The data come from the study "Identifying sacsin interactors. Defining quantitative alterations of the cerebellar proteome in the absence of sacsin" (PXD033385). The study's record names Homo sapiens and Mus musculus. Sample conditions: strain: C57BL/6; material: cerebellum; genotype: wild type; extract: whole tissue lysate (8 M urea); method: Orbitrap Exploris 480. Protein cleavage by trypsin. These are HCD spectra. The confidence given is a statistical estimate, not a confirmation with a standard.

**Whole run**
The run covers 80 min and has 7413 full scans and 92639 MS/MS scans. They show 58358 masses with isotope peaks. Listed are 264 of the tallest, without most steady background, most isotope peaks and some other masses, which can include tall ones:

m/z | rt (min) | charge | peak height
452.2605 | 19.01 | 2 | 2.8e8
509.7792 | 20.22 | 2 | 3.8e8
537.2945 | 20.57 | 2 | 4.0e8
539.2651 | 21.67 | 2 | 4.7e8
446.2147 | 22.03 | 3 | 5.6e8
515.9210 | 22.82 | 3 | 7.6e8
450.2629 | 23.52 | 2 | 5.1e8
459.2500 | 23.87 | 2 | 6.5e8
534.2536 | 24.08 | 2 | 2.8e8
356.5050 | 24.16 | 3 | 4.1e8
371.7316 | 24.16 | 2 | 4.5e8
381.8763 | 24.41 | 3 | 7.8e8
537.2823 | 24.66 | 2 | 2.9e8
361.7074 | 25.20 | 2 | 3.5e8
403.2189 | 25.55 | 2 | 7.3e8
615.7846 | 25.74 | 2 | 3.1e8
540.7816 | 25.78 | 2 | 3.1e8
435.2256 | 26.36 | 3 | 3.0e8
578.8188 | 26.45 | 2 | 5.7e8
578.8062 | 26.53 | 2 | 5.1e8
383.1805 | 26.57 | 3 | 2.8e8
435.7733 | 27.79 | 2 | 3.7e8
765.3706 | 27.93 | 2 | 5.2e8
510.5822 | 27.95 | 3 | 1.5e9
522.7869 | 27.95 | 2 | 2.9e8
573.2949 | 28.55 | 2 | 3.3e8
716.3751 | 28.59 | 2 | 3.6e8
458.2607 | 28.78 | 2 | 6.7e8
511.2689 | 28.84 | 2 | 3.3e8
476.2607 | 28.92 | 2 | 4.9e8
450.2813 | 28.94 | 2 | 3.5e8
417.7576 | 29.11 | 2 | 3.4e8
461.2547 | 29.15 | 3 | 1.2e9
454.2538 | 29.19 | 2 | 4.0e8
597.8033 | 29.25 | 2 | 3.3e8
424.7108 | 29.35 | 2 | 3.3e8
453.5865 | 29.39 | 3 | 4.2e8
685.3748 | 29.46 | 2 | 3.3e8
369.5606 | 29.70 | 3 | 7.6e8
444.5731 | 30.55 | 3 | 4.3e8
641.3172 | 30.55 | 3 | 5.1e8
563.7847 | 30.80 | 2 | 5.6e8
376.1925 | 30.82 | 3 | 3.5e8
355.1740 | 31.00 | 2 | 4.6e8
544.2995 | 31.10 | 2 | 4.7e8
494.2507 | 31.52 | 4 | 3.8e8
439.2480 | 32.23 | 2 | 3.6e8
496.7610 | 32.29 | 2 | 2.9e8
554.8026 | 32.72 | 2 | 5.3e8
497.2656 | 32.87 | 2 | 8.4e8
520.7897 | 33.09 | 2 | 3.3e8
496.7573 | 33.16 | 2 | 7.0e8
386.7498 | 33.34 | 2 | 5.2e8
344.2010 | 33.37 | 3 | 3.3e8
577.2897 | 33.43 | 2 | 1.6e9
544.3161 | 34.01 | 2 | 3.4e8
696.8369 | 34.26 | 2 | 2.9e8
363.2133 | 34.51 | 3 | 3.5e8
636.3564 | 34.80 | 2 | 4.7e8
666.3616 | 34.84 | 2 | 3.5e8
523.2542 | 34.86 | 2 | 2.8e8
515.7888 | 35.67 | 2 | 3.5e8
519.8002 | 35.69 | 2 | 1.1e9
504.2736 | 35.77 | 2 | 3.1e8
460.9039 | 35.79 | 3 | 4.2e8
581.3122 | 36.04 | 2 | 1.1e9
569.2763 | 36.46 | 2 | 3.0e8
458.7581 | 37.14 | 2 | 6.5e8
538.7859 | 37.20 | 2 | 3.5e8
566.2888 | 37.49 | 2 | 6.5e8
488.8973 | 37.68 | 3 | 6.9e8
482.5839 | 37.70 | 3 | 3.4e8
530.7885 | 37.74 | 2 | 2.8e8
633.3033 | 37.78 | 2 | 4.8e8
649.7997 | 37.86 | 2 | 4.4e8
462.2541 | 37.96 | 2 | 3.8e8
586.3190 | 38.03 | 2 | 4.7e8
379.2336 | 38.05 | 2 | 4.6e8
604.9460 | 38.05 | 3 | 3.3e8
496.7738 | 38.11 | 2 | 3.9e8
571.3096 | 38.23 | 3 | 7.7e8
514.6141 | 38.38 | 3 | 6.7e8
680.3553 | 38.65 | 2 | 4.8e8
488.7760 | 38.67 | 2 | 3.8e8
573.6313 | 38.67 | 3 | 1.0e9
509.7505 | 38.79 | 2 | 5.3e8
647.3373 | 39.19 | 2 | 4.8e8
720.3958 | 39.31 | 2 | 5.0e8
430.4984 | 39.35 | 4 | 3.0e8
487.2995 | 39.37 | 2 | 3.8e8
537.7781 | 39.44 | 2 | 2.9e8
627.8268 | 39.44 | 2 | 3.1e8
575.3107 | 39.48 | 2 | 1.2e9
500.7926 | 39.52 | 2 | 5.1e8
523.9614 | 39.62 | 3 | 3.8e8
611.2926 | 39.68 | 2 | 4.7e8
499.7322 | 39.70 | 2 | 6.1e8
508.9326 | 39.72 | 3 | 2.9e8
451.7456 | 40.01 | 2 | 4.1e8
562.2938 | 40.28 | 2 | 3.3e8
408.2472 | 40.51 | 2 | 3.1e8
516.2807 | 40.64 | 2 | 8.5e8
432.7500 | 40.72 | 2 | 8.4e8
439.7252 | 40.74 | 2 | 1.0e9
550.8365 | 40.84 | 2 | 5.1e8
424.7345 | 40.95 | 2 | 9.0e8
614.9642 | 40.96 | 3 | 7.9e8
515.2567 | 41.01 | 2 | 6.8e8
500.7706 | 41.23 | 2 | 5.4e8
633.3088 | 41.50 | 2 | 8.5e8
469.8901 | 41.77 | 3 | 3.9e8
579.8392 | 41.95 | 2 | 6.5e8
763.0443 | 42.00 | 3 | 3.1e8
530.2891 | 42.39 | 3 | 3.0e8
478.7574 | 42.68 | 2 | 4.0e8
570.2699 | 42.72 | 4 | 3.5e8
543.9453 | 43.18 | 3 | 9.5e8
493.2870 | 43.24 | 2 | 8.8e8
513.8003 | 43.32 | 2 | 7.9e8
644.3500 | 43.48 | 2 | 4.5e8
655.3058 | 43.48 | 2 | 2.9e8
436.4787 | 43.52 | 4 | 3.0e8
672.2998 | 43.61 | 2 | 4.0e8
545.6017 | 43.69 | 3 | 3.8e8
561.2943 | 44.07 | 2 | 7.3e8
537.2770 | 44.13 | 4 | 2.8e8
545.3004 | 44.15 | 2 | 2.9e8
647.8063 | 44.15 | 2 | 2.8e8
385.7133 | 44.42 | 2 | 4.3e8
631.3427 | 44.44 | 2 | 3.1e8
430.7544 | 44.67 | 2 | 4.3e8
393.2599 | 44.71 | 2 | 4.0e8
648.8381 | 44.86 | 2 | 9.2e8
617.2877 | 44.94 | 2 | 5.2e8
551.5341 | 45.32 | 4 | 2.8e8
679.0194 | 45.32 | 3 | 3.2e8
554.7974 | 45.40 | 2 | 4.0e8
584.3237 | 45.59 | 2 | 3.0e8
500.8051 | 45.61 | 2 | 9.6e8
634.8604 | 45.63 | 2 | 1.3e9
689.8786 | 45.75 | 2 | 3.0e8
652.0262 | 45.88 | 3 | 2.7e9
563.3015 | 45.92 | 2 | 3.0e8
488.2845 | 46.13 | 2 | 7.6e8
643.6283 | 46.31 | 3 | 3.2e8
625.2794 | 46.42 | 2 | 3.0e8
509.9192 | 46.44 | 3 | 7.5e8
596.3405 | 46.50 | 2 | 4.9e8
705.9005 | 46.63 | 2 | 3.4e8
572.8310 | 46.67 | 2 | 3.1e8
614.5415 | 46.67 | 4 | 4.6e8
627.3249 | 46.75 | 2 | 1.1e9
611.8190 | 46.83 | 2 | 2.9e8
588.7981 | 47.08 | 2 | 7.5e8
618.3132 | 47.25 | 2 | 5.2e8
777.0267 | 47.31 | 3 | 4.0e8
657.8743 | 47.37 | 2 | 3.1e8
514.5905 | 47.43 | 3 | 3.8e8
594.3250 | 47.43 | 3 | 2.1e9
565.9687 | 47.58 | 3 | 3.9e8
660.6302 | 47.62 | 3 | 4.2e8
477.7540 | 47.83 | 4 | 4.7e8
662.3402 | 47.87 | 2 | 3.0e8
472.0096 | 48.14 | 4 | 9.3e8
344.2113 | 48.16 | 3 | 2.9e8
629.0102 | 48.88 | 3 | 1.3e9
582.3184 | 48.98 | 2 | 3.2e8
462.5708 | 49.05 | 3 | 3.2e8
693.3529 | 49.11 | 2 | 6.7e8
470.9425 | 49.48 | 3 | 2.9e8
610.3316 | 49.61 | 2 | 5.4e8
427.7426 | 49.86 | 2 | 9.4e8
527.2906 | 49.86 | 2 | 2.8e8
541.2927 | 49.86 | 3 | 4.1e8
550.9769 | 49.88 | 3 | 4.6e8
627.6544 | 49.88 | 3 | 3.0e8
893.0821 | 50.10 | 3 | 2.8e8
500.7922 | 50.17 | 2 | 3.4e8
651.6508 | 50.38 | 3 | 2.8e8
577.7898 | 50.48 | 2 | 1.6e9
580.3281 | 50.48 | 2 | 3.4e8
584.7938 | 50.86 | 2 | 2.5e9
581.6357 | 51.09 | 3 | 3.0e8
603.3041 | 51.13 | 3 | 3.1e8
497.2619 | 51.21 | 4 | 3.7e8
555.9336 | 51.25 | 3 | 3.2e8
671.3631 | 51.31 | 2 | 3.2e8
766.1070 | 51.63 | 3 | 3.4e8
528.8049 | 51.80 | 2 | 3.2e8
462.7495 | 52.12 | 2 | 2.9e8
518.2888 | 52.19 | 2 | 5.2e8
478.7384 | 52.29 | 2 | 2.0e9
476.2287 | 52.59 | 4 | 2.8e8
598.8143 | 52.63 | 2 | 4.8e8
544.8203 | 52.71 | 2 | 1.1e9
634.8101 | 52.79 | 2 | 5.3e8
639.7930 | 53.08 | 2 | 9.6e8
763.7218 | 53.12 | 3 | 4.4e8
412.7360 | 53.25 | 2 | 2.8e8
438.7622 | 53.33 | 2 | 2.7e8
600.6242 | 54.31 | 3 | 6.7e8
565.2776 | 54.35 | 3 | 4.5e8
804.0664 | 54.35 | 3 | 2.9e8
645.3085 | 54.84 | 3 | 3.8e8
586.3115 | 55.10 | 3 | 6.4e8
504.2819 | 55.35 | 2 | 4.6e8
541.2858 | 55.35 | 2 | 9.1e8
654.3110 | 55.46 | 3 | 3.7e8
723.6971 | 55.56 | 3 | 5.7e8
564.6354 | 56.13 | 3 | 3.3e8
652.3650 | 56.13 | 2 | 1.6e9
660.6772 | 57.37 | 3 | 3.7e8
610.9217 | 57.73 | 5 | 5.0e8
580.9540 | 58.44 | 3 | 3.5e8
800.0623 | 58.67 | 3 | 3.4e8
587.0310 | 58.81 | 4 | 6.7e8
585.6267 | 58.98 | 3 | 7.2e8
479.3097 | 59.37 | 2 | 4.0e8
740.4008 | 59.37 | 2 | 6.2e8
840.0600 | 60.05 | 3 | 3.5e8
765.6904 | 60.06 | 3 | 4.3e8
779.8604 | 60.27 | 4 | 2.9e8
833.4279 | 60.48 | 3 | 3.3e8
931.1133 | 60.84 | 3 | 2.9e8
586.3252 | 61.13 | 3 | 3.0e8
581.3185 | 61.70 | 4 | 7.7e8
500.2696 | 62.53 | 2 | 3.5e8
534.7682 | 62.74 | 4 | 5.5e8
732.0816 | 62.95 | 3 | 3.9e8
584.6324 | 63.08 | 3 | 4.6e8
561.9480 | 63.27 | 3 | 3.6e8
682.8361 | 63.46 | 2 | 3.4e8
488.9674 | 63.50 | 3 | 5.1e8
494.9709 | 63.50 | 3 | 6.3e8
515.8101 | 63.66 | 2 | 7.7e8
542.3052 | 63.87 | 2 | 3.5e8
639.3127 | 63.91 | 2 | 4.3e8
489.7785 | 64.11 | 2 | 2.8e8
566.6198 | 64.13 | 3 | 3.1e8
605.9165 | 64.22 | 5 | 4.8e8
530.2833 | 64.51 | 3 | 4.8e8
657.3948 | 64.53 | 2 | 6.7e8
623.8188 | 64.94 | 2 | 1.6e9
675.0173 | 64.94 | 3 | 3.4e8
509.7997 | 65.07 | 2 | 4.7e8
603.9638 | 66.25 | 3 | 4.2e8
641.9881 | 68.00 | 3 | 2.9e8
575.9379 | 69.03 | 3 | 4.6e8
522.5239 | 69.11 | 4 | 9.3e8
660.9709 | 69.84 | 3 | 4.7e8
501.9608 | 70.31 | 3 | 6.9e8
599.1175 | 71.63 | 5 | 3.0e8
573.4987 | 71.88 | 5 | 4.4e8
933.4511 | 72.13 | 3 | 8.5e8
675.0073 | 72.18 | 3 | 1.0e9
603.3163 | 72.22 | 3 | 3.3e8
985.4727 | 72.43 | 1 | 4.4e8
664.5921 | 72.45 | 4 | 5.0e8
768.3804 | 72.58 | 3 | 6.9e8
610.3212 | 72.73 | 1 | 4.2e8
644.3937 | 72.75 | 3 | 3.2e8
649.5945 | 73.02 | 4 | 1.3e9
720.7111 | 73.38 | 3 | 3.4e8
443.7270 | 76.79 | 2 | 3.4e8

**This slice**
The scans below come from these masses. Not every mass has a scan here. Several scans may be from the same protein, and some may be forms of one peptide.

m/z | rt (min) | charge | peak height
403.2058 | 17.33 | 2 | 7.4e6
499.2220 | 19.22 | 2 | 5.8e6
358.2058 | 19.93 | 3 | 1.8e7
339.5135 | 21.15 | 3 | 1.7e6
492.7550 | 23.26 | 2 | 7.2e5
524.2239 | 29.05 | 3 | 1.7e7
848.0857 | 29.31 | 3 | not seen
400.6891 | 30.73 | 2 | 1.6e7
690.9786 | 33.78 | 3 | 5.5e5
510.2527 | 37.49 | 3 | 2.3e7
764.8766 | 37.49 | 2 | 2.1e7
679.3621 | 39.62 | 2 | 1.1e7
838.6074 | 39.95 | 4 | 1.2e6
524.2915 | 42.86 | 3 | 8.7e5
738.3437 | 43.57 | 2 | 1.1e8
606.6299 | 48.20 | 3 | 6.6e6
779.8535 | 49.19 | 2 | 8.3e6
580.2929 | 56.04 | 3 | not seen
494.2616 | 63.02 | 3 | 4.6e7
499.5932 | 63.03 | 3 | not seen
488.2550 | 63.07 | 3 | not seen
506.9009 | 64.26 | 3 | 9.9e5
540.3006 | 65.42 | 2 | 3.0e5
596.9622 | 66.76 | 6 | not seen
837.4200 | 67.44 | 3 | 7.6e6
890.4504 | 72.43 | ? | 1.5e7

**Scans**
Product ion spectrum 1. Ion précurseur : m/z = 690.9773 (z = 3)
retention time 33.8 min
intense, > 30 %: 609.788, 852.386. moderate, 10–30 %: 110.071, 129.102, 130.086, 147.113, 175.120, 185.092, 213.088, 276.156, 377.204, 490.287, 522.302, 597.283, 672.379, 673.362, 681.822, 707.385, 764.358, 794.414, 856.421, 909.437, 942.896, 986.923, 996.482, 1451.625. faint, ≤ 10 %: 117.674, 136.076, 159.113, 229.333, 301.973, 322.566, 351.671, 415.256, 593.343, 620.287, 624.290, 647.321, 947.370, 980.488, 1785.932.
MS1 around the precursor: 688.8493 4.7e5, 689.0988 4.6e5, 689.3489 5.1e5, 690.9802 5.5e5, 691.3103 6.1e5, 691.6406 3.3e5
Matched peaks:
y1+ +R: 175.120
y4+ +SFL: 522.302
y5+ +A: 593.343
y6+ +N: 707.385
y7+ +S: 794.414
y8+ +D: 909.437
y9+ +S: 996.482
y13+: 1451.625
b2+ +DP: 213.088
b6+: 620.287
b9+ +PDD: 947.370
a2+: 185.092
immonium H: 110.071
Possible peptides:
1. DPNGVHPDDQSDSNASFLR (0.99)
From: Isoform 6 of Ankyrin-2 (Ank2, Q8C8R3-6)

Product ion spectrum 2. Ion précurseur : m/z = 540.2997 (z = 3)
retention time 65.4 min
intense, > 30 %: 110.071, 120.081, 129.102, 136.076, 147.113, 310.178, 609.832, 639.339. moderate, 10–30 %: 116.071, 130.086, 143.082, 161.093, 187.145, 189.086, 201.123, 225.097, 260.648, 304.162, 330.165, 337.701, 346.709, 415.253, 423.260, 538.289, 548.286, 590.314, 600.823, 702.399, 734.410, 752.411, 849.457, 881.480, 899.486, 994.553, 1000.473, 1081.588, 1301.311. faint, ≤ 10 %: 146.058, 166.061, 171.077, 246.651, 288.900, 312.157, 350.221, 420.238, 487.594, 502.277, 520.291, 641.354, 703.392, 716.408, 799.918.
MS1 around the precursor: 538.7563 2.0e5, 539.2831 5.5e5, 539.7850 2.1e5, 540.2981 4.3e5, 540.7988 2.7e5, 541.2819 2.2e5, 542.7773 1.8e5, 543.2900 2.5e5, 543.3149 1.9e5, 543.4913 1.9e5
Matched peaks:
y1+ +K: 147.113
y2+ +Y: 310.178
y3+ +L: 423.260
y5+ +TD: 639.339
y6+ +L: 752.411
y7+ +F: 899.486
y10++ +HS[Dehydrated]L: 609.832
b2+ +ST: 189.086
b5+ +LVH: 538.289
b6++ +S[Dehydrated]: 304.162
b10+: 1081.588
y1-H2O+: 129.102
y1-NH3+: 130.086
y6-H2O+: 734.410
y7-H2O+: 881.480
y8-H2O+: 994.553
y10-H2O++: 600.823
b2-H2O+: 171.077
b5-H2O+: 520.291
b5-H2O++: 260.648
b7-H2O+: 702.399
b8-H2O+: 849.457
a2+: 161.093
internal-LTD-H2O: 312.157
internal-LTD: 330.165
internal-LVH: 350.221
immonium H: 110.071
immonium F: 120.081
immonium Y: 136.076
Possible peptides:
1. STLVHS[Dehydrated]LFLTDLYK (0.80)
From: Septin-5 (Septin5, Q9Z2Q6), if the peptide is right

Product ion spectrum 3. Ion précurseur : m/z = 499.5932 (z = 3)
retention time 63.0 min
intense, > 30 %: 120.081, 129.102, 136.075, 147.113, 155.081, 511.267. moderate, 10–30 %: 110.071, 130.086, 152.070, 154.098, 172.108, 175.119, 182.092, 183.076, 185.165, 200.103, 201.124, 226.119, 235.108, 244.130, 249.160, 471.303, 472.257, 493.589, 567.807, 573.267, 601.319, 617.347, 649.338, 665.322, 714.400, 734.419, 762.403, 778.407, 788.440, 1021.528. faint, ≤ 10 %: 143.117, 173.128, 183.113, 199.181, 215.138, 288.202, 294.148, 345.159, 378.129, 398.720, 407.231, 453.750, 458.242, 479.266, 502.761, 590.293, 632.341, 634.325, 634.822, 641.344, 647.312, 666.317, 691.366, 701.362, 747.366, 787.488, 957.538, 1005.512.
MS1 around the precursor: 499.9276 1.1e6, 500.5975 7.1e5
Matched peaks:
y1+ +K: 147.113
y2+ +M[Oxidation]: 294.148
y3+ +L: 407.231
y5+ +EE: 665.322
y6+ +L: 778.407
y7++ +K: 453.750
y8+ +D: 1021.528
y8++: 511.267
y9++ +I: 567.807
y10++ +Y: 649.338
b2+ +QA: 200.103
y1-H2O+: 129.102
y1-NH3+: 130.086
y5-CH4SO+: 601.319
y5-H2O+: 647.312
y6-CH4SO+: 714.400
y8-CH4SO++: 479.266
b2-H2O+: 182.092
b2-NH3+: 183.076
b3-H2O+: 345.159
b4-H2O+: 458.242
b5-H2O+: 573.267
b6-H2O+: 701.362
a2+: 172.108
parent-H2O+++: 493.589
internal-AY: 235.108
internal-DK: 244.130
immonium Y: 136.075
Possible peptides:
1. QAYIDKLEELM[Oxidation]K (0.99)
From: Heat shock protein 105 kDa (Hsph1, Q61699)

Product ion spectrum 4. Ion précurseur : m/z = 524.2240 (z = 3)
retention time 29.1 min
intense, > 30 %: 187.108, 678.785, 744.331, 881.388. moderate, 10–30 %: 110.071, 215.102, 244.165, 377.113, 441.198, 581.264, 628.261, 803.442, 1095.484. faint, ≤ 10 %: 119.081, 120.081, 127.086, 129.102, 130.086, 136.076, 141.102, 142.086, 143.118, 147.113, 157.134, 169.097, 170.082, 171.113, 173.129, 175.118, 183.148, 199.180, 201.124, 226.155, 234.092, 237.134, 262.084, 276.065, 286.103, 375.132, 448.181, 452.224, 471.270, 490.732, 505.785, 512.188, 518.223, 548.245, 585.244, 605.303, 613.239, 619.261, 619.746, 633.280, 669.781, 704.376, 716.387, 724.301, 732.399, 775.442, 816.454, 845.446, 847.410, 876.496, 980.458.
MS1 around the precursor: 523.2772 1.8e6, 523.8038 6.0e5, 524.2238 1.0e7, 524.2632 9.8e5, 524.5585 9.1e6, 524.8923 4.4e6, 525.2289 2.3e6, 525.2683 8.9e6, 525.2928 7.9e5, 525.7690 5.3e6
Matched peaks:
y1+ +R: 175.118
y3+ +NY: 452.224
y4+ +E: 581.264
y5+ +Y: 744.331
y6+ +H: 881.388
y6++: 441.198
y7+ +V: 980.458
y7++: 490.732
y8+ +D: 1095.484
y8++: 548.245
y9++ +C[Carbamidomethyl]: 628.261
y10++ +T: 678.785
b2+ +DV: 215.102
y9-H2O++: 619.261
y9-NH3++: 619.746
y10-H2O++: 669.781
a2+: 187.108
parent-H2O+++: 518.223
internal-VT-CO: 173.129
internal-VT: 201.124
internal-TC[Carbamidomethyl]-CO: 234.092
internal-VH: 237.134
internal-TC[Carbamidomethyl]: 262.084
internal-C[Carbamidomethyl]D: 276.065
internal-C[Carbamidomethyl]DV: 375.132
internal-TC[Carbamidomethyl]D: 377.113
internal-C[Carbamidomethyl]DVH: 512.188
immonium H: 110.071
immonium Y: 136.076
Possible peptides:
1. DVTC[Carbamidomethyl]DVHYENYR (0.99)
From: Septin-5 (Septin5, Q9Z2Q6)

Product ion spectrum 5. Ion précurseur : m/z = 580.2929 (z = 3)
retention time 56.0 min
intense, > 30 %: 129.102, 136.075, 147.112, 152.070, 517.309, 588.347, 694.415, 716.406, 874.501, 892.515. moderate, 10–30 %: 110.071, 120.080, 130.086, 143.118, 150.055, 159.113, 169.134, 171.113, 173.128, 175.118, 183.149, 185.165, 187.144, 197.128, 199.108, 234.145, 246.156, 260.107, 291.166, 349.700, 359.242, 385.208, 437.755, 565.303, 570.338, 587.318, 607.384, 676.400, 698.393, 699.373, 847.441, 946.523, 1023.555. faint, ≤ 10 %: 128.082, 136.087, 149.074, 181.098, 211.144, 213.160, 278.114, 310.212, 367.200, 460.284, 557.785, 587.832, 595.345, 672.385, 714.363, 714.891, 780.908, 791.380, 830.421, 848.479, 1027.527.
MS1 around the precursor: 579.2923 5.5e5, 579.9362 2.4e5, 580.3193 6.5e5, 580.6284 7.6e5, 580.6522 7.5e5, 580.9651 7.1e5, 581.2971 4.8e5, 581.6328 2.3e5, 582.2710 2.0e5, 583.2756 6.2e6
Matched peaks: -
Possible peptides: no reliable match
Several fragments fit a peptide of similar m/z: VPLPSLSPTMQAGTIAR (3+, m/z 580.32): y1+ 175.118, b2+ 197.128, y2+ 246.156, b3+ 310.212, y3+ 359.242, y5+ 517.309, y6+ 588.347, b6+ 607.384, b7+ 694.415, y7+ 716.406, y8+ 847.441, b9+ 892.515, b10+ 1023.555

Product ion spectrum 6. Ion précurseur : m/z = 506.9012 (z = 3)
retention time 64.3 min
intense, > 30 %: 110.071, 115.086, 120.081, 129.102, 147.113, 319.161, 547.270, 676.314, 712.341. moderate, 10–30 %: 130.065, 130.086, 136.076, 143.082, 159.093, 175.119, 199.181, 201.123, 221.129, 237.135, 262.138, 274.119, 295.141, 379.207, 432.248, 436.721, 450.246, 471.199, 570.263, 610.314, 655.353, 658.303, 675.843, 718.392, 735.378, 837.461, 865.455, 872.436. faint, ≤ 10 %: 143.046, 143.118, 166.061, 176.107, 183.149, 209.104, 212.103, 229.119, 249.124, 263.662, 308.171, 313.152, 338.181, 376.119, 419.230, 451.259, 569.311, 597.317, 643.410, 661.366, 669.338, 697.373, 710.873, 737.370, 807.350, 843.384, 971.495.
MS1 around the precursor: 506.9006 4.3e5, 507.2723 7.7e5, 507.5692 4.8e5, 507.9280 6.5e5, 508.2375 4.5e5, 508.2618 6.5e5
Matched peaks:
y1+ +K: 147.113
y2+ +D: 262.138
y3+ +G: 319.161
y4+ +L: 432.248
y5+ +D: 547.270
y6+ +E: 676.314
y7+ +M: 807.350
b1+ +[Carbamyl]-V: 143.082
b3+ +VH: 379.207
b4+ +A: 450.246
b5+ +F: 597.317
b6+ +D: 712.341
b7+ +M: 843.384
y1-H2O+: 129.102
y1-NH3+: 130.086
y6-H2O+: 658.303
a1+: 115.086
internal-DL-CO: 201.123
internal-HA: 209.104
internal-DL: 229.119
internal-VH: 237.135
internal-VHA: 308.171
internal-DME: 376.119
internal-HAFD: 471.199
immonium H: 110.071
immonium F: 120.081
Possible peptides:
1. [Carbamyl]-VVHAFDMEDLGDK (0.85)
From: CDGSH iron-sulfur domain-containing protein 1 (Cisd1, Q91WS0)

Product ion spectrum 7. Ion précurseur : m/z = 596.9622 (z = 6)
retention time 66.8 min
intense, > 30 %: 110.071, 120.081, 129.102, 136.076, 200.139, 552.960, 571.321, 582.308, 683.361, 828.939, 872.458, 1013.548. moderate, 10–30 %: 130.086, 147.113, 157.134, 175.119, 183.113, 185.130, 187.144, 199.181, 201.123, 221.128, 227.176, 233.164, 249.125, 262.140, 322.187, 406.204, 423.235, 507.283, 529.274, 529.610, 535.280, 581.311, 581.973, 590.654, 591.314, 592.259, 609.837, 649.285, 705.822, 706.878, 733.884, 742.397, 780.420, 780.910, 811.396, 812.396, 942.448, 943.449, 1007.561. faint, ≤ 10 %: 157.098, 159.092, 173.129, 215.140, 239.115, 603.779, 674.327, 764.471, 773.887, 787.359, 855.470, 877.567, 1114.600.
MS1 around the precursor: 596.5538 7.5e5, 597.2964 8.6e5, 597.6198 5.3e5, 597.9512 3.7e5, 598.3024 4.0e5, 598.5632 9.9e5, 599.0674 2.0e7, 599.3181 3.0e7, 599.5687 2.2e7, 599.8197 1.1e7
Matched peaks:
y1+ +K: 147.113
y5+: 581.311
y11++: 609.837
y13++ +GH: 706.878
y14++ +F: 780.420
y15++ +P: 828.939
y15+++: 552.960
y16++ +S: 872.458
y16+++: 581.973
b10++: 649.285
b11++ +L: 705.822
b12++ +Y: 787.359
y1-H2O+: 129.102
y1-NH3+: 130.086
a2+: 200.139
internal-VG: 157.098
internal-IS-CO: 173.129
internal-IS-H2O: 183.113
internal-IS: 201.123
internal-NRVH: 507.283
immonium H: 110.071
immonium F: 120.081
immonium Y: 136.076
y16+++ isotope: 582.308
Possible peptides:
1. NIQDNRVHC[Carbamidomethyl]C[Carbamidomethyl]LYFISPFGHGLRPVDVGFMK (0.90)
From: Septin-5 (Septin5, Q9Z2Q6)

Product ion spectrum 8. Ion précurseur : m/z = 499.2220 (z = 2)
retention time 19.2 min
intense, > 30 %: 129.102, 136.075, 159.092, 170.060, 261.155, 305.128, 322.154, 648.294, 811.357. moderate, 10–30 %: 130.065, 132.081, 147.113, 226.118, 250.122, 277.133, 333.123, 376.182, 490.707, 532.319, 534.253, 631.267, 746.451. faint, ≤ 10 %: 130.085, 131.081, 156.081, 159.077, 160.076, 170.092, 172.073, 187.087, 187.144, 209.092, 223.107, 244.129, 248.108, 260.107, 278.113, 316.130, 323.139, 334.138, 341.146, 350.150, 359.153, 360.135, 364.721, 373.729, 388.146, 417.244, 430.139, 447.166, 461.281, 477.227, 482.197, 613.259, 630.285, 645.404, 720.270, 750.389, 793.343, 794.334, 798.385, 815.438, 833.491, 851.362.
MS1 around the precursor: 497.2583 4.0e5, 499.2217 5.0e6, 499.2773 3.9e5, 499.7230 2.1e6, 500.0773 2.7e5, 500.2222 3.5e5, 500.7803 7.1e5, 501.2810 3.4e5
Matched peaks:
y1+ +K: 147.113
y2+ +N: 261.155
y3+ +D: 376.182
y4+ +T: 477.227
y5+ +G: 534.253
y6+ +N: 648.294
y7+ +Y: 811.357
b2+ +WY: 350.150
y1-H2O+: 129.102
y1-NH3+: 130.085
y2-NH3+: 244.129
y3-NH3+: 359.153
y6-H2O+: 630.285
y6-NH3+: 631.267
y7-H2O+: 793.343
y7-NH3+: 794.334
b3-NH3+: 447.166
a2+: 322.154
parent-NH3++: 490.707
internal-GT-CO: 131.081
internal-GT: 159.077
internal-NG: 172.073
internal-YN: 278.113
internal-NGTD: 388.146
immonium Y: 136.075
immonium W: 159.092
Possible peptides:
1. WYNGTDNK (0.99)
From: Aspartate aminotransferase, cytoplasmic (Got1, P05201)

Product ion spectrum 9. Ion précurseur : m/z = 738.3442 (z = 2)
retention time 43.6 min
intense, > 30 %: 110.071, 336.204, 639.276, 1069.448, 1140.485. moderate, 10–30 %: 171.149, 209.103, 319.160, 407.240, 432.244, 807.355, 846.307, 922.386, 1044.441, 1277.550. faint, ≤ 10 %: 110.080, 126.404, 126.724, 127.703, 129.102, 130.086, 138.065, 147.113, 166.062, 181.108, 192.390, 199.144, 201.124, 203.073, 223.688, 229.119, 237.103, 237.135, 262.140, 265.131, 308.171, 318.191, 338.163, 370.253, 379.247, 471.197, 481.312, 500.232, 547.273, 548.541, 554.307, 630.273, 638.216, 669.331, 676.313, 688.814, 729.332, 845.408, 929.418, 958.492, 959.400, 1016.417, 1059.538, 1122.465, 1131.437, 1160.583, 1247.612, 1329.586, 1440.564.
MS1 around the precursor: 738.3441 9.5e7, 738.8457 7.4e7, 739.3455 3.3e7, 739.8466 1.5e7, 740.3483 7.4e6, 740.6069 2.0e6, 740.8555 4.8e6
Compared with scan 6, the neutral mass is about 43.01 Da lighter. The peaks in common include scan 6's y1+, y2+, y3+, y4+, y5+, y6+ and y7+. Moved by the same mass: that scan's b3+ to 336.204, b4+ to 407.240, b5+ to 554.307, b6+ to 669.331.
Matched peaks:
y1+ +K: 147.113
y2+ +D: 262.140
y3+ +G: 319.160
y4+ +L: 432.244
y5+ +D: 547.273
y6+ +E: 676.313
y7+ +M: 807.355
y8+ +D: 922.386
y9+ +F: 1069.448
y10+ +A: 1140.485
y11+ +H: 1277.550
y11++: 639.276
y12++ +V: 688.814
b2+ +VV: 199.144
b3+ +H: 336.204
b4+ +A: 407.240
b5+ +F: 554.307
b6+ +D: 669.331
b8+ +ME: 929.418
b9+ +D: 1044.441
b12+ +LGD: 1329.586
y1-H2O+: 129.102
y1-NH3+: 130.086
y10-H2O+: 1122.465
y11-H2O++: 630.273
b3-H2O+: 318.191
a2+: 171.149
a4+: 379.247
parent-H2O++: 729.332
internal-HA-CO: 181.108
internal-DL-CO: 201.124
internal-HA: 209.103
internal-DL: 229.119
internal-VH: 237.135
internal-VHA: 308.171
internal-HAFD: 471.197
immonium H: 110.071
Possible peptides:
1. VVHAFDMEDLGDK (0.99)
From: CDGSH iron-sulfur domain-containing protein 1 (Cisd1, Q91WS0)

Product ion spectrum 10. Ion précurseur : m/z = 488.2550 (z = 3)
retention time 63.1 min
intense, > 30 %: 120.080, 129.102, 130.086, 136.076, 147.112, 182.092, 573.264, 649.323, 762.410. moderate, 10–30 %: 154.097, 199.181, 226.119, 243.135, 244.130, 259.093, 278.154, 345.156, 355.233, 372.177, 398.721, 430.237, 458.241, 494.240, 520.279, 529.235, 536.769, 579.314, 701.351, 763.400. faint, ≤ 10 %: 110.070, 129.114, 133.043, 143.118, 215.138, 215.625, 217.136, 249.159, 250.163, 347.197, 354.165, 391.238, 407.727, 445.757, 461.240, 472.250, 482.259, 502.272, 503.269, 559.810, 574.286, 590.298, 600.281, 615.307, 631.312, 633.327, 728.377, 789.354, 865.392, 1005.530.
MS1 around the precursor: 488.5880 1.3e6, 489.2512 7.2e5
Matched peaks: -
Possible peptides: not identified

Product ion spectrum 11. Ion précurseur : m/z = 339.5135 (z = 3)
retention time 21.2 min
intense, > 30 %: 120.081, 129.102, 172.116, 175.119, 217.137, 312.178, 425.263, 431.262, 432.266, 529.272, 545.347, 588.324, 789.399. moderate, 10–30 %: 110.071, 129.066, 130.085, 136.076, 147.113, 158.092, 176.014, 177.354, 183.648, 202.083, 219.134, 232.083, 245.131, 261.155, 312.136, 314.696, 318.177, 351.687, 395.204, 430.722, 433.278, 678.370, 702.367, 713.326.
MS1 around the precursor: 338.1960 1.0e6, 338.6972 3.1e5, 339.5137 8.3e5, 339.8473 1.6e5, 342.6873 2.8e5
Matched peaks:
y1+ +R: 175.119
y2+ +H: 312.178
y3+ +L: 425.263
y4+ +Y: 588.324
y5+ +N: 702.367
y5++: 351.687
y6+ +S: 789.399
y6++: 395.204
y7++ +A: 430.722
y1-NH3+: 158.092
a2+: 129.102
immonium H: 110.071
immonium Y: 136.076
Possible peptides:
1. VGASNYLHR (0.99)
From: F-box only protein 22 (Fbxo22, Q78JE5)

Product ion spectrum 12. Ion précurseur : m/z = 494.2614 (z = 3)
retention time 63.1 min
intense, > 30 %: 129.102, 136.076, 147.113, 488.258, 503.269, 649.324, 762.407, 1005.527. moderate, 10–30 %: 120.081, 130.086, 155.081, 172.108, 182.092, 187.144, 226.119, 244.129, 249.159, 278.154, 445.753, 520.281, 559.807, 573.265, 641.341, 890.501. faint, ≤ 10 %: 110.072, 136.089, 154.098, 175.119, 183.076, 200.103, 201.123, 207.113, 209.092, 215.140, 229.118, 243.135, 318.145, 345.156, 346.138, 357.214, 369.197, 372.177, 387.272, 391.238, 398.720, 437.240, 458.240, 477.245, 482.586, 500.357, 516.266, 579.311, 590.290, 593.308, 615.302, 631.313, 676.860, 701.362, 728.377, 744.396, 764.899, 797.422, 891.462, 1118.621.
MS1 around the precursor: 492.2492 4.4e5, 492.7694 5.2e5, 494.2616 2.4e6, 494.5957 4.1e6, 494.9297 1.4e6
Relative to scan 3, this peptide measures about 16.00 Da lighter. Shared peaks include scan 3's b2+ and y1+. Moved by the same mass, divided by the ion's charge: scan 3's y2+ to 278.154, y3+ to 391.238, y5+ to 649.324, y6+ to 762.407, y7++ to 445.753.
Matched peaks:
y1+ +K: 147.113
y2+ +M: 278.154
y3+ +L: 391.238
y4+ +E: 520.281
y5+ +E: 649.324
y6+ +L: 762.407
y7+ +K: 890.501
y7++: 445.753
y8+ +D: 1005.527
y8++: 503.269
y9+ +I: 1118.621
y9++: 559.807
y10++ +Y: 641.341
y11++ +A: 676.860
b2+ +QA: 200.103
y1-H2O+: 129.102
y1-NH3+: 130.086
y5-H2O+: 631.313
y6-H2O+: 744.396
y7-NH3++: 437.240
b2-H2O+: 182.092
b2-NH3+: 183.076
b3-H2O+: 345.156
b3-NH3+: 346.138
b4-H2O+: 458.240
b5-H2O+: 573.265
b6-H2O+: 701.362
b10-H2O++: 593.308
a2+: 172.108
parent-H2O+++: 488.258
internal-ID-CO: 201.123
internal-LE-CO: 215.140
internal-ID: 229.118
internal-LE: 243.135
internal-DK: 244.129
internal-IDK: 357.214
internal-LEE: 372.177
immonium Y: 136.076
Possible peptides:
1. QAYIDKLEELMK (0.99)
From: Heat shock protein 105 kDa (Hsph1, Q61699)

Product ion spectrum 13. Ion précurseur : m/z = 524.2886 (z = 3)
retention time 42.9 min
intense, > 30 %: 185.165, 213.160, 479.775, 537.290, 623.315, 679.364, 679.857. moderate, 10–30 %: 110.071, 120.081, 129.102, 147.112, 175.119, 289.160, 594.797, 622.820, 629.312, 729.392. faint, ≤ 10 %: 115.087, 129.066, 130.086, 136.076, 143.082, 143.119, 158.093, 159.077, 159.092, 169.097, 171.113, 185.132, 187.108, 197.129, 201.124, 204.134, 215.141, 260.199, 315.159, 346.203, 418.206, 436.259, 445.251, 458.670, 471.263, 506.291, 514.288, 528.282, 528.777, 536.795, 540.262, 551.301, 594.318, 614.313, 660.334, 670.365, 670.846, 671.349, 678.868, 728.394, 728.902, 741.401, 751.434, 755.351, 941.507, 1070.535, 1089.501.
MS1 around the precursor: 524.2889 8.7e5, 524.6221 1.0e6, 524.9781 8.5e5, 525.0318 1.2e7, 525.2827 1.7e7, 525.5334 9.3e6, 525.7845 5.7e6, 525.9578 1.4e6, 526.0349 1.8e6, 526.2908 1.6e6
Matched peaks:
y1+ +R: 175.119
y2+ +N: 289.160
y3+ +E: 418.206
y7++: 436.259
y8++ +S: 479.775
y9++ +N[Deamidated]: 537.290
y10++ +D: 594.797
y11++ +G: 623.315
y12++ +L: 679.857
y13++ +V: 729.392
b2+ +LV: 213.160
y1-NH3+: 158.093
y5-NH3+: 670.365
y6-NH3+: 741.401
y8-NH3+: 941.507
y8-NH3++: 471.263
y9-H2O++: 528.282
y9-NH3++: 528.777
y11-H2O++: 614.313
y12-H2O++: 670.846
y12-NH3++: 671.349
a2+: 185.165
internal-LG-CO: 143.119
internal-LG: 171.113
internal-SL: 201.124
Possible peptides:
1. LVLGDN[Deamidated]SLAIRENR (0.99)
From: Aspartate aminotransferase, cytoplasmic (Got1, P05201)

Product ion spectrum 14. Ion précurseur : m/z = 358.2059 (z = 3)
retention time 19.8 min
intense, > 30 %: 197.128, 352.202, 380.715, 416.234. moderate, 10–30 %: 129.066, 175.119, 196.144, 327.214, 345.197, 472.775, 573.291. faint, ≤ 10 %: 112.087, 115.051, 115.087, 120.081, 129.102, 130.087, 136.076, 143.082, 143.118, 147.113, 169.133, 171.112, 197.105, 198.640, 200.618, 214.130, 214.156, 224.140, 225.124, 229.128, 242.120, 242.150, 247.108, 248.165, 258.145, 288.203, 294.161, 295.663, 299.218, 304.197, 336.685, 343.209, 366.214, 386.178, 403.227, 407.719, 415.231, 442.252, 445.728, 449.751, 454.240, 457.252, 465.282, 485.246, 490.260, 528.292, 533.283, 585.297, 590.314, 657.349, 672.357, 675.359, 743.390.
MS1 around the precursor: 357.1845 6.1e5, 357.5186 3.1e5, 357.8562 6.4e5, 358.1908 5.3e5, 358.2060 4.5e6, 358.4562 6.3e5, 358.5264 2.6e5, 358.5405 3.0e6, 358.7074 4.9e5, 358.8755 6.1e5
Matched peaks:
y1+ +R: 175.119
y4+ +MQR: 590.314
y4++: 295.663
y5++ +V: 345.197
y6++ +A: 380.715
y7++ +A: 416.234
y8++ +I: 472.775
b2+ +QI: 242.150
b8++: 449.751
y3-NH3+: 442.252
y4-NH3+: 573.291
y5-NH3+: 672.357
y5-NH3++: 336.685
y6-NH3+: 743.390
y7-NH3++: 407.719
b2-H2O+: 224.140
b2-NH3+: 225.124
b4-H2O+: 366.214
b5-H2O+: 465.282
a2+: 214.156
parent-H2O+++: 352.202
internal-AA-CO: 115.087
internal-AA: 143.082
internal-AV-CO: 143.118
internal-AV: 171.112
immonium R-NH3: 112.087
Possible peptides:
1. QIAAVMQRR (0.99)
From: Aspartate aminotransferase, cytoplasmic (Got1, P05201)

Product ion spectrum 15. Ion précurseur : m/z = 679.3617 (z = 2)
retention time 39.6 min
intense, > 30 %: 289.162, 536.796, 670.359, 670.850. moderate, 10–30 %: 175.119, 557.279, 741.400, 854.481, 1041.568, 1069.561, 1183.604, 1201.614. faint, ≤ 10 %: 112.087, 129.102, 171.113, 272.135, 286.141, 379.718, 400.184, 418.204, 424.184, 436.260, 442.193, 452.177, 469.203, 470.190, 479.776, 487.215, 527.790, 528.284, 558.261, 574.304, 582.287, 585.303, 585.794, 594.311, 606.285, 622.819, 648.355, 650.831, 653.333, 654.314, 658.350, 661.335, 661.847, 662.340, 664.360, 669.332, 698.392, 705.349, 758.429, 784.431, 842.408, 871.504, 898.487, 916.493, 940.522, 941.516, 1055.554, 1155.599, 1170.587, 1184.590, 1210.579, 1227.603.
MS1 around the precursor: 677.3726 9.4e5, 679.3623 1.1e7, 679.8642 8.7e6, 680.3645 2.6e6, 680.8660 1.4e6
Compared with scan 13, this peptide measures about 213.14 Da lighter. The peaks in common include scan 13's y1+, y2+, y3+, y7++ and y8++. Moved by the same mass, divided by the ion's charge: scan 13's y13++ to 622.819 (y11++ here).
Matched peaks:
y1+ +R: 175.119
y2+ +N: 289.162
y3+ +E: 418.204
y4+ +R: 574.304
y6+ +AI: 758.429
y6++: 379.718
y7+ +L: 871.504
y7++: 436.260
y8++ +S: 479.776
y9++ +N: 536.796
y10++ +D: 594.311
y11++ +G: 622.819
b2+ +LG: 171.113
b3+ +D: 286.141
b4+ +N: 400.184
b5+ +S: 487.215
b8+ +LAI: 784.431
b9+ +R: 940.522
b10+ +E: 1069.561
b11+ +N: 1183.604
y2-NH3+: 272.135
y4-NH3+: 557.279
y6-NH3+: 741.400
y7-NH3+: 854.481
y8-NH3+: 941.516
y9-NH3+: 1055.554
y9-H2O++: 527.790
y9-NH3++: 528.284
y10-NH3+: 1170.587
y10-H2O++: 585.303
y10-NH3++: 585.794
y11-NH3+: 1227.603
b5-H2O+: 469.203
b5-NH3+: 470.190
b6-H2O+: 582.287
b7-H2O+: 653.333
b7-NH3+: 654.314
a10+: 1041.568
parent-H2O++: 670.359
parent-NH3++: 670.850
immonium R-NH3: 112.087
Possible peptides:
1. LGDNSLAIRENR (0.99)
From: Aspartate aminotransferase, cytoplasmic (Got1, P05201)

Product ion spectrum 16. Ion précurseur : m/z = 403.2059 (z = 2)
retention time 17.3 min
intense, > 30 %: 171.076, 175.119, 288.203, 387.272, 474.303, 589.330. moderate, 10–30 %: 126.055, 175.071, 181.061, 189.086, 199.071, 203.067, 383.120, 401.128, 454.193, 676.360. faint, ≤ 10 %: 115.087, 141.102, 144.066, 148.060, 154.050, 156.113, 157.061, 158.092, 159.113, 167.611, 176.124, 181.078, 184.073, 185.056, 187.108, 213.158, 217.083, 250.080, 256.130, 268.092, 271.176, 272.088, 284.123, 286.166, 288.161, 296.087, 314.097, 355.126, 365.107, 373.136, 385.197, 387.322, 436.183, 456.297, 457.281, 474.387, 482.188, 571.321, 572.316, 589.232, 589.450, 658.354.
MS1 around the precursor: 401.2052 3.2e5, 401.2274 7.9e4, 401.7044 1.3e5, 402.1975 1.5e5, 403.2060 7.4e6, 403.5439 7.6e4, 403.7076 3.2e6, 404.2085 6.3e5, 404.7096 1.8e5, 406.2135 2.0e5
Matched peaks:
y1+ +R: 175.119
y2+ +L: 288.203
y3+ +V: 387.272
y4+ +S: 474.303
y5+ +D: 589.330
y6+ +S: 676.360
b2+ +ES: 217.083
y1-NH3+: 158.092
y2-NH3+: 271.176
y4-H2O+: 456.297
y4-NH3+: 457.281
y5-H2O+: 571.321
y5-H2O++: 286.166
y6-H2O+: 658.354
b2-H2O+: 199.071
b3-H2O+: 314.097
b4-H2O+: 401.128
a2+: 189.086
internal-SV-CO: 159.113
internal-SD-CO: 175.071
internal-SD-H2O: 185.056
internal-SV: 187.108
internal-SD: 203.067
internal-VL: 213.158
y1+ isotope: 176.124
Possible peptides:
1. ESDSVLR (0.99)
From: Aspartate aminotransferase, cytoplasmic (Got1, P05201)

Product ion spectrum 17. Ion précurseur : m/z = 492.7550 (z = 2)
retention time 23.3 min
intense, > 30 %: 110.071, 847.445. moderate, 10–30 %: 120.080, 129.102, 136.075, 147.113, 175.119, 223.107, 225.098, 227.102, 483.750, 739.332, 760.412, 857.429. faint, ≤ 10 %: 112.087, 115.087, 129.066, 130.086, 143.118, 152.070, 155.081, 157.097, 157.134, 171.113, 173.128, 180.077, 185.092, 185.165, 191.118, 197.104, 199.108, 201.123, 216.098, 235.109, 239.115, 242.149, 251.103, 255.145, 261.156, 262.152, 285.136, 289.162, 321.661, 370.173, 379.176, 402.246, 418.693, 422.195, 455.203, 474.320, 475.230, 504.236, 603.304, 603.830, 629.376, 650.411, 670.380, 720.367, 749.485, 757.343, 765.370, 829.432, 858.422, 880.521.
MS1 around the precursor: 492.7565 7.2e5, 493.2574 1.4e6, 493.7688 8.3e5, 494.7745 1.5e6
Matched peaks:
y1+ +R: 175.119
y2+ +N: 289.162
y3+ +L: 402.246
y5+ +NI: 629.376
y6+ +M: 760.412
y7+ +S: 847.445
b2+ +HS: 225.098
y7-H2O+: 829.432
a2+: 197.104
parent-H2O++: 483.750
immonium H: 110.071
immonium R-NH3: 112.087
Possible peptides:
1. HSMNILNR (0.99)
From: ATP-dependent RNA helicase DDX19A (Ddx19a, Q61655) (or a close relative)

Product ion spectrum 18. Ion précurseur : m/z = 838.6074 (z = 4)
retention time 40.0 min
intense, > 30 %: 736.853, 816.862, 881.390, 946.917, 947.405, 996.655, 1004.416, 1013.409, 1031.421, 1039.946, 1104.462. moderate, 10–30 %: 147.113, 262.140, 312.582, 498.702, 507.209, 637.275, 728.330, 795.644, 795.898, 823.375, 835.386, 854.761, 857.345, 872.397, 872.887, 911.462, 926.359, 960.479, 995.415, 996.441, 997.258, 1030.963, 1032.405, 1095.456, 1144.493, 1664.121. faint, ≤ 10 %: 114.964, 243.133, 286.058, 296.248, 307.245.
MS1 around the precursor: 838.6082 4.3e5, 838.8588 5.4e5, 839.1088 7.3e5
Matched peaks:
y1+ +K: 147.113
y2+ +D: 262.140
y13++: 736.853
y14++ +C[Carbamidomethyl]: 816.862
y15++ +E: 881.390
y16++ +M: 946.917
y17++ +D: 1004.416
y18++ +A: 1039.946
y19++ +E: 1104.462
b8+: 857.345
b10+ +SS: 1031.421
b11+ +L: 1144.493
y13-NH3++: 728.330
y15-H2O++: 872.397
y15-NH3++: 872.887
y17-H2O++: 995.415
y19-H2O++: 1095.456
b9-H2O+: 926.359
b10-H2O+: 1013.409
internal-LE: 243.133
Possible peptides:
1. VPTEEEDGSSLEADMEC[Carbamidomethyl]PNQRPTESSDVDK (0.90)
From: Heat shock protein 105 kDa (Hsph1, Q61699)

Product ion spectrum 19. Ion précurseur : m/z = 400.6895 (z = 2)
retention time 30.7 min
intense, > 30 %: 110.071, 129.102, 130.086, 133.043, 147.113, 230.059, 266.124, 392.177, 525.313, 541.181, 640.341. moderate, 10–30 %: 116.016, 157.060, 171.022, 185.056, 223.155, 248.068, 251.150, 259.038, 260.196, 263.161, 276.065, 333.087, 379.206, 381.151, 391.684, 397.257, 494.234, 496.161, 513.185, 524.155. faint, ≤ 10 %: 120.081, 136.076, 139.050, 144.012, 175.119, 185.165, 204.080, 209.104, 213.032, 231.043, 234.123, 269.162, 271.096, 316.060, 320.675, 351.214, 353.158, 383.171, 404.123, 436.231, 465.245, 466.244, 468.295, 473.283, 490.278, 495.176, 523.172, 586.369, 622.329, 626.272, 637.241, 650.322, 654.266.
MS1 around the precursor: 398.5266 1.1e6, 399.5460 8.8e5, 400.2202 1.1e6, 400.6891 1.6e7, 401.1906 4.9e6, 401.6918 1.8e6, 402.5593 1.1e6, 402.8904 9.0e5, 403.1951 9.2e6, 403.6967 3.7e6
Matched peaks:
y1+ +K: 147.113
y2+ +I: 260.196
y3+ +H: 397.257
y4+ +A: 468.295
y5+ +G: 525.313
y5++: 263.161
y6+ +D: 640.341
y6++: 320.675
b2+ +C[Carbamidomethyl]D: 276.065
b3+ +G: 333.087
b4+ +A: 404.123
b5+ +H: 541.181
b5++: 271.096
b6+ +I: 654.266
y1-H2O+: 129.102
y1-NH3+: 130.086
y6-H2O+: 622.329
b5-H2O+: 523.172
a1+: 133.043
a2+: 248.068
a5+: 513.185
a6+: 626.272
parent-H2O++: 391.684
parent-NH3++: 392.177
internal-AH: 209.104
internal-HI-CO: 223.155
internal-HI: 251.150
internal-GAH: 266.124
internal-GAHI: 379.206
internal-DGAH: 381.151
immonium H: 110.071
Possible peptides:
1. C[Carbamidomethyl]DGAHIK (0.99)
From: CDGSH iron-sulfur domain-containing protein 1 (Cisd1, Q91WS0)

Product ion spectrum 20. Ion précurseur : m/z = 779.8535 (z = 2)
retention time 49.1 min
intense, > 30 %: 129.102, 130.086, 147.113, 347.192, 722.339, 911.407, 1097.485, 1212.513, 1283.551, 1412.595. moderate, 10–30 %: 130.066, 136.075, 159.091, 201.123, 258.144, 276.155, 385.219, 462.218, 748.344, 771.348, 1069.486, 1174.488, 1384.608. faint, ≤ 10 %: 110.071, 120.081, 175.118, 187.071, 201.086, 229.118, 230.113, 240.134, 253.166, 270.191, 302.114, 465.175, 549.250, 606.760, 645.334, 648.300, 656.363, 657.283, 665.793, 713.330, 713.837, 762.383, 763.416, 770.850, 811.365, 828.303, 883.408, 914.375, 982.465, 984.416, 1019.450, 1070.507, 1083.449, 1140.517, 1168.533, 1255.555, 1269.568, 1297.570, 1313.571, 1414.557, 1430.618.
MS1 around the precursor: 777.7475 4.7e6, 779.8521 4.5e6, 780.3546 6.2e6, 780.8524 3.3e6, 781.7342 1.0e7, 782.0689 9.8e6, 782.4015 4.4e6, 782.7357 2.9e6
Matched peaks:
y1+ +K: 147.113
y2+ +E: 276.155
y3+ +A: 347.192
y4+ +D: 462.218
y5+ +W: 648.300
y6+ +Y: 811.365
y7+ +C: 914.375
y9+ +PY: 1174.488
y10++ +R: 665.793
y11++ +I: 722.339
b2+ +DI: 229.118
b3+ +R: 385.219
b5+ +PY: 645.334
b6+ +C: 748.344
b7+ +Y: 911.407
b8+ +W: 1097.485
b8++: 549.250
b9+ +D: 1212.513
b9++: 606.760
b10+ +A: 1283.551
b11+ +E: 1412.595
y1-H2O+: 129.102
y1-NH3+: 130.086
y2-H2O+: 258.144
y10-NH3+: 1313.571
y10-NH3++: 657.283
y11-H2O++: 713.330
a2+: 201.123
a7+: 883.408
a8+: 1069.486
a10+: 1255.555
parent-H2O++: 770.850
internal-DA: 187.071
internal-AE: 201.086
internal-IR: 270.191
internal-WD: 302.114
internal-YWD: 465.175
internal-PYCYWD: 828.303
immonium Y: 136.075
immonium W: 159.091
y11-H2O++ isotope: 713.837
parent-H2O++ isotope: 771.348
Possible peptides:
1. DIRPYCYWDAEK (0.99)
From: Aspartate aminotransferase, cytoplasmic (Got1, P05201)

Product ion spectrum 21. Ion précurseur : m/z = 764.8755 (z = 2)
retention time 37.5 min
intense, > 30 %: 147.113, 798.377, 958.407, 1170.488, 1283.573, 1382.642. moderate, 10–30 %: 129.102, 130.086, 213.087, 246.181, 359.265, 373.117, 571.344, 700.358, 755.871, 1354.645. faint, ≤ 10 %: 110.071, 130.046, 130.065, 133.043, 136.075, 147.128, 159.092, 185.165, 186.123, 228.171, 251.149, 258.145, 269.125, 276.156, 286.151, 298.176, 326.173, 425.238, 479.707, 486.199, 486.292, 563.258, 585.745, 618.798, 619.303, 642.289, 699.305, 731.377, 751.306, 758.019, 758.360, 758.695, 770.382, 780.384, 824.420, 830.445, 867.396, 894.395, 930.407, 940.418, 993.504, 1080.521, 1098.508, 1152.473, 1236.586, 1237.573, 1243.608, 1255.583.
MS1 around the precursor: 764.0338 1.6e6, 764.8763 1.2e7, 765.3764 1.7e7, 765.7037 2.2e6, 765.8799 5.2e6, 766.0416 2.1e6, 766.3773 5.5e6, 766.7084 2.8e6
Matched peaks:
y1+ +K: 147.113
y2+ +V: 246.181
y3+ +L: 359.265
y5+ +PD: 571.344
y6+ +C[Carbamidomethyl]: 731.377
y7+ +V: 830.445
y8+ +Y: 993.504
y10+ +YS: 1243.608
y11++ +R: 700.358
b2+ +ER: 286.151
b5+ +YSY: 699.305
b6+ +V: 798.377
b7+ +C[Carbamidomethyl]: 958.407
b7++: 479.707
b9+ +PD: 1170.488
b9++: 585.745
b10+ +L: 1283.573
b10++: 642.289
b11+ +V: 1382.642
y1-H2O+: 129.102
y1-NH3+: 130.086
y2-H2O+: 228.171
b2-NH3+: 269.125
b9-H2O+: 1152.473
a6+: 770.382
a7+: 930.407
a10+: 1255.583
a11+: 1354.645
parent-H2O++: 755.871
internal-PD: 213.087
internal-PDL: 326.173
internal-C[Carbamidomethyl]PD: 373.117
internal-PDLV: 425.238
internal-C[Carbamidomethyl]PDL: 486.199
immonium C(cam): 133.043
immonium Y: 136.075
Possible peptides:
1. ERYSYVC[Carbamidomethyl]PDLVK (0.99)
From: Actin-related protein 3 (Actr3, Q99JY9)

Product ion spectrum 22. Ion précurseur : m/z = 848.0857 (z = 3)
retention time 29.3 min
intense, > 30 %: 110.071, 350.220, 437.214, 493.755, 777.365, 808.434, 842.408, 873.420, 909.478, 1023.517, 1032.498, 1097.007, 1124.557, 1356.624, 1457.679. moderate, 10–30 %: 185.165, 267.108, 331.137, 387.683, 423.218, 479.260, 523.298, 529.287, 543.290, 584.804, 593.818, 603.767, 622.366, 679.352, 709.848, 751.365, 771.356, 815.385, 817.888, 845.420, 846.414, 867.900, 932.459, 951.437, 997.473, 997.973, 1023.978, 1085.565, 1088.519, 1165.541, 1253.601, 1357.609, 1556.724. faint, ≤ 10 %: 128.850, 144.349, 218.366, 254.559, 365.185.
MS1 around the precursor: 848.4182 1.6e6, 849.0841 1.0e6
Matched peaks:
y4+: 523.298
y5+ +V: 622.366
y7+ +GE: 808.434
y8+ +T: 909.478
y9+ +N: 1023.517
y10+ +T: 1124.557
y11+ +E: 1253.601
y12+ +C: 1356.624
y13+ +T: 1457.679
y14+ +V: 1556.724
y17++ +GHI: 932.459
y19++ +AE: 1032.498
y20++ +E: 1097.007
y21++ +H: 1165.541
y21+++: 777.365
b3+ +VLH: 350.220
b4+ +E: 479.260
b6+ +AE: 679.352
b8+ +GH: 873.420
b8++: 437.214
b9++ +I: 493.755
b10+ +V: 1085.565
b10++: 543.290
b11++ +T: 593.818
b13++ +CE: 709.848
b16++ +TNT: 867.900
y19-NH3++: 1023.978
y20-NH3++: 1088.519
b11-H2O++: 584.804
b14-H2O++: 751.365
a2+: 185.165
a8+: 845.420
parent-NH3+++: 842.408
internal-HE: 267.108
immonium H: 110.071
Possible peptides:
1. VLHEAEGHIVTCETNTGEVYRGK (0.99)
From: Small nuclear ribonucleoprotein Sm D3 (Snrpd3, P62320)

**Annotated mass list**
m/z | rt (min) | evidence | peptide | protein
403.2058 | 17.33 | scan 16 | ESDSVLR | Got1
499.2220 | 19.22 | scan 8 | WYNGTDNK | Got1
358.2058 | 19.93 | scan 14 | QIAAVMQRR | Got1
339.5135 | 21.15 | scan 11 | VGASNYLHR | Fbxo22
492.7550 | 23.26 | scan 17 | HSMNILNR | Ddx19a (or a close relative)
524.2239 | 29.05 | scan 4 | DVTC[Carbamidomethyl]DVHYENYR | Septin5
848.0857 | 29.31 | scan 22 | VLHEAEGHIVTCETNTGEVYRGK | Snrpd3
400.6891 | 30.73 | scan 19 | C[Carbamidomethyl]DGAHIK | Cisd1
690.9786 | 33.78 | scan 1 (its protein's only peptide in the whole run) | DPNGVHPDDQSDSNASFLR | Ank2 (rests on one peptide)
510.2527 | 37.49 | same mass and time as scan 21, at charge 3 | ERYSYVC[Carbamidomethyl]PDLVK | Actr3
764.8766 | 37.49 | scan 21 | ERYSYVC[Carbamidomethyl]PDLVK | Actr3
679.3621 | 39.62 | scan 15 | LGDNSLAIRENR | Got1
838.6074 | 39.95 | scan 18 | VPTEEEDGSSLEADMEC[Carbamidomethyl]PNQRPTESSDVDK | Hsph1
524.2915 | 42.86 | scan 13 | LVLGDN[Deamidated]SLAIRENR | Got1
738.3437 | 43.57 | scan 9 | VVHAFDMEDLGDK | Cisd1
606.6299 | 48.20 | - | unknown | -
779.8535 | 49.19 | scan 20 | DIRPYCYWDAEK | Got1
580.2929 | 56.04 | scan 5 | unknown | -
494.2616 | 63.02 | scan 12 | QAYIDKLEELMK | Hsph1
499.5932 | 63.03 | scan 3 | QAYIDKLEELM[Oxidation]K | Hsph1
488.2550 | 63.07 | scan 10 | unknown | -
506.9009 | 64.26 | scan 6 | [Carbamyl]-VVHAFDMEDLGDK | Cisd1
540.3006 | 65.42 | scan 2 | STLVHS[Dehydrated]LFLTDLYK (uncertain) | Septin5, if the peptide is right
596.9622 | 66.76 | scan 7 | NIQDNRVHC[Carbamidomethyl]C[Carbamidomethyl]LYFISPFGHGLRPVDVGFMK | Septin5
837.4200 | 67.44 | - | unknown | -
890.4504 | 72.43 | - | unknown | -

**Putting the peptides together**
- Scans 3, 12 and 18: 2 peptides of Heat shock protein 105 kDa (Hsph1, Q61699). These scans cover residues 501-530 and 687-698 of its 858 residues.
- Scans 4 and 7: 2 peptides of Septin-5 (Septin5, Q9Z2Q6). These scans cover residues 147-176 and 297-308 of its 369 residues. Scan 2 may belong here too.
- Scans 6, 9 and 19: 2 peptides of CDGSH iron-sulfur domain-containing protein 1 (Cisd1, Q91WS0). These scans cover residues 56-68 and 83-89 of its 108 residues.
- Scans 8, 13, 14, 15, 16 and 20: 6 peptides of Aspartate aminotransferase, cytoplasmic (Got1, P05201). These scans cover residues 87-100, 123-130, 155-166, 208-216 and 277-283 of its 413 residues.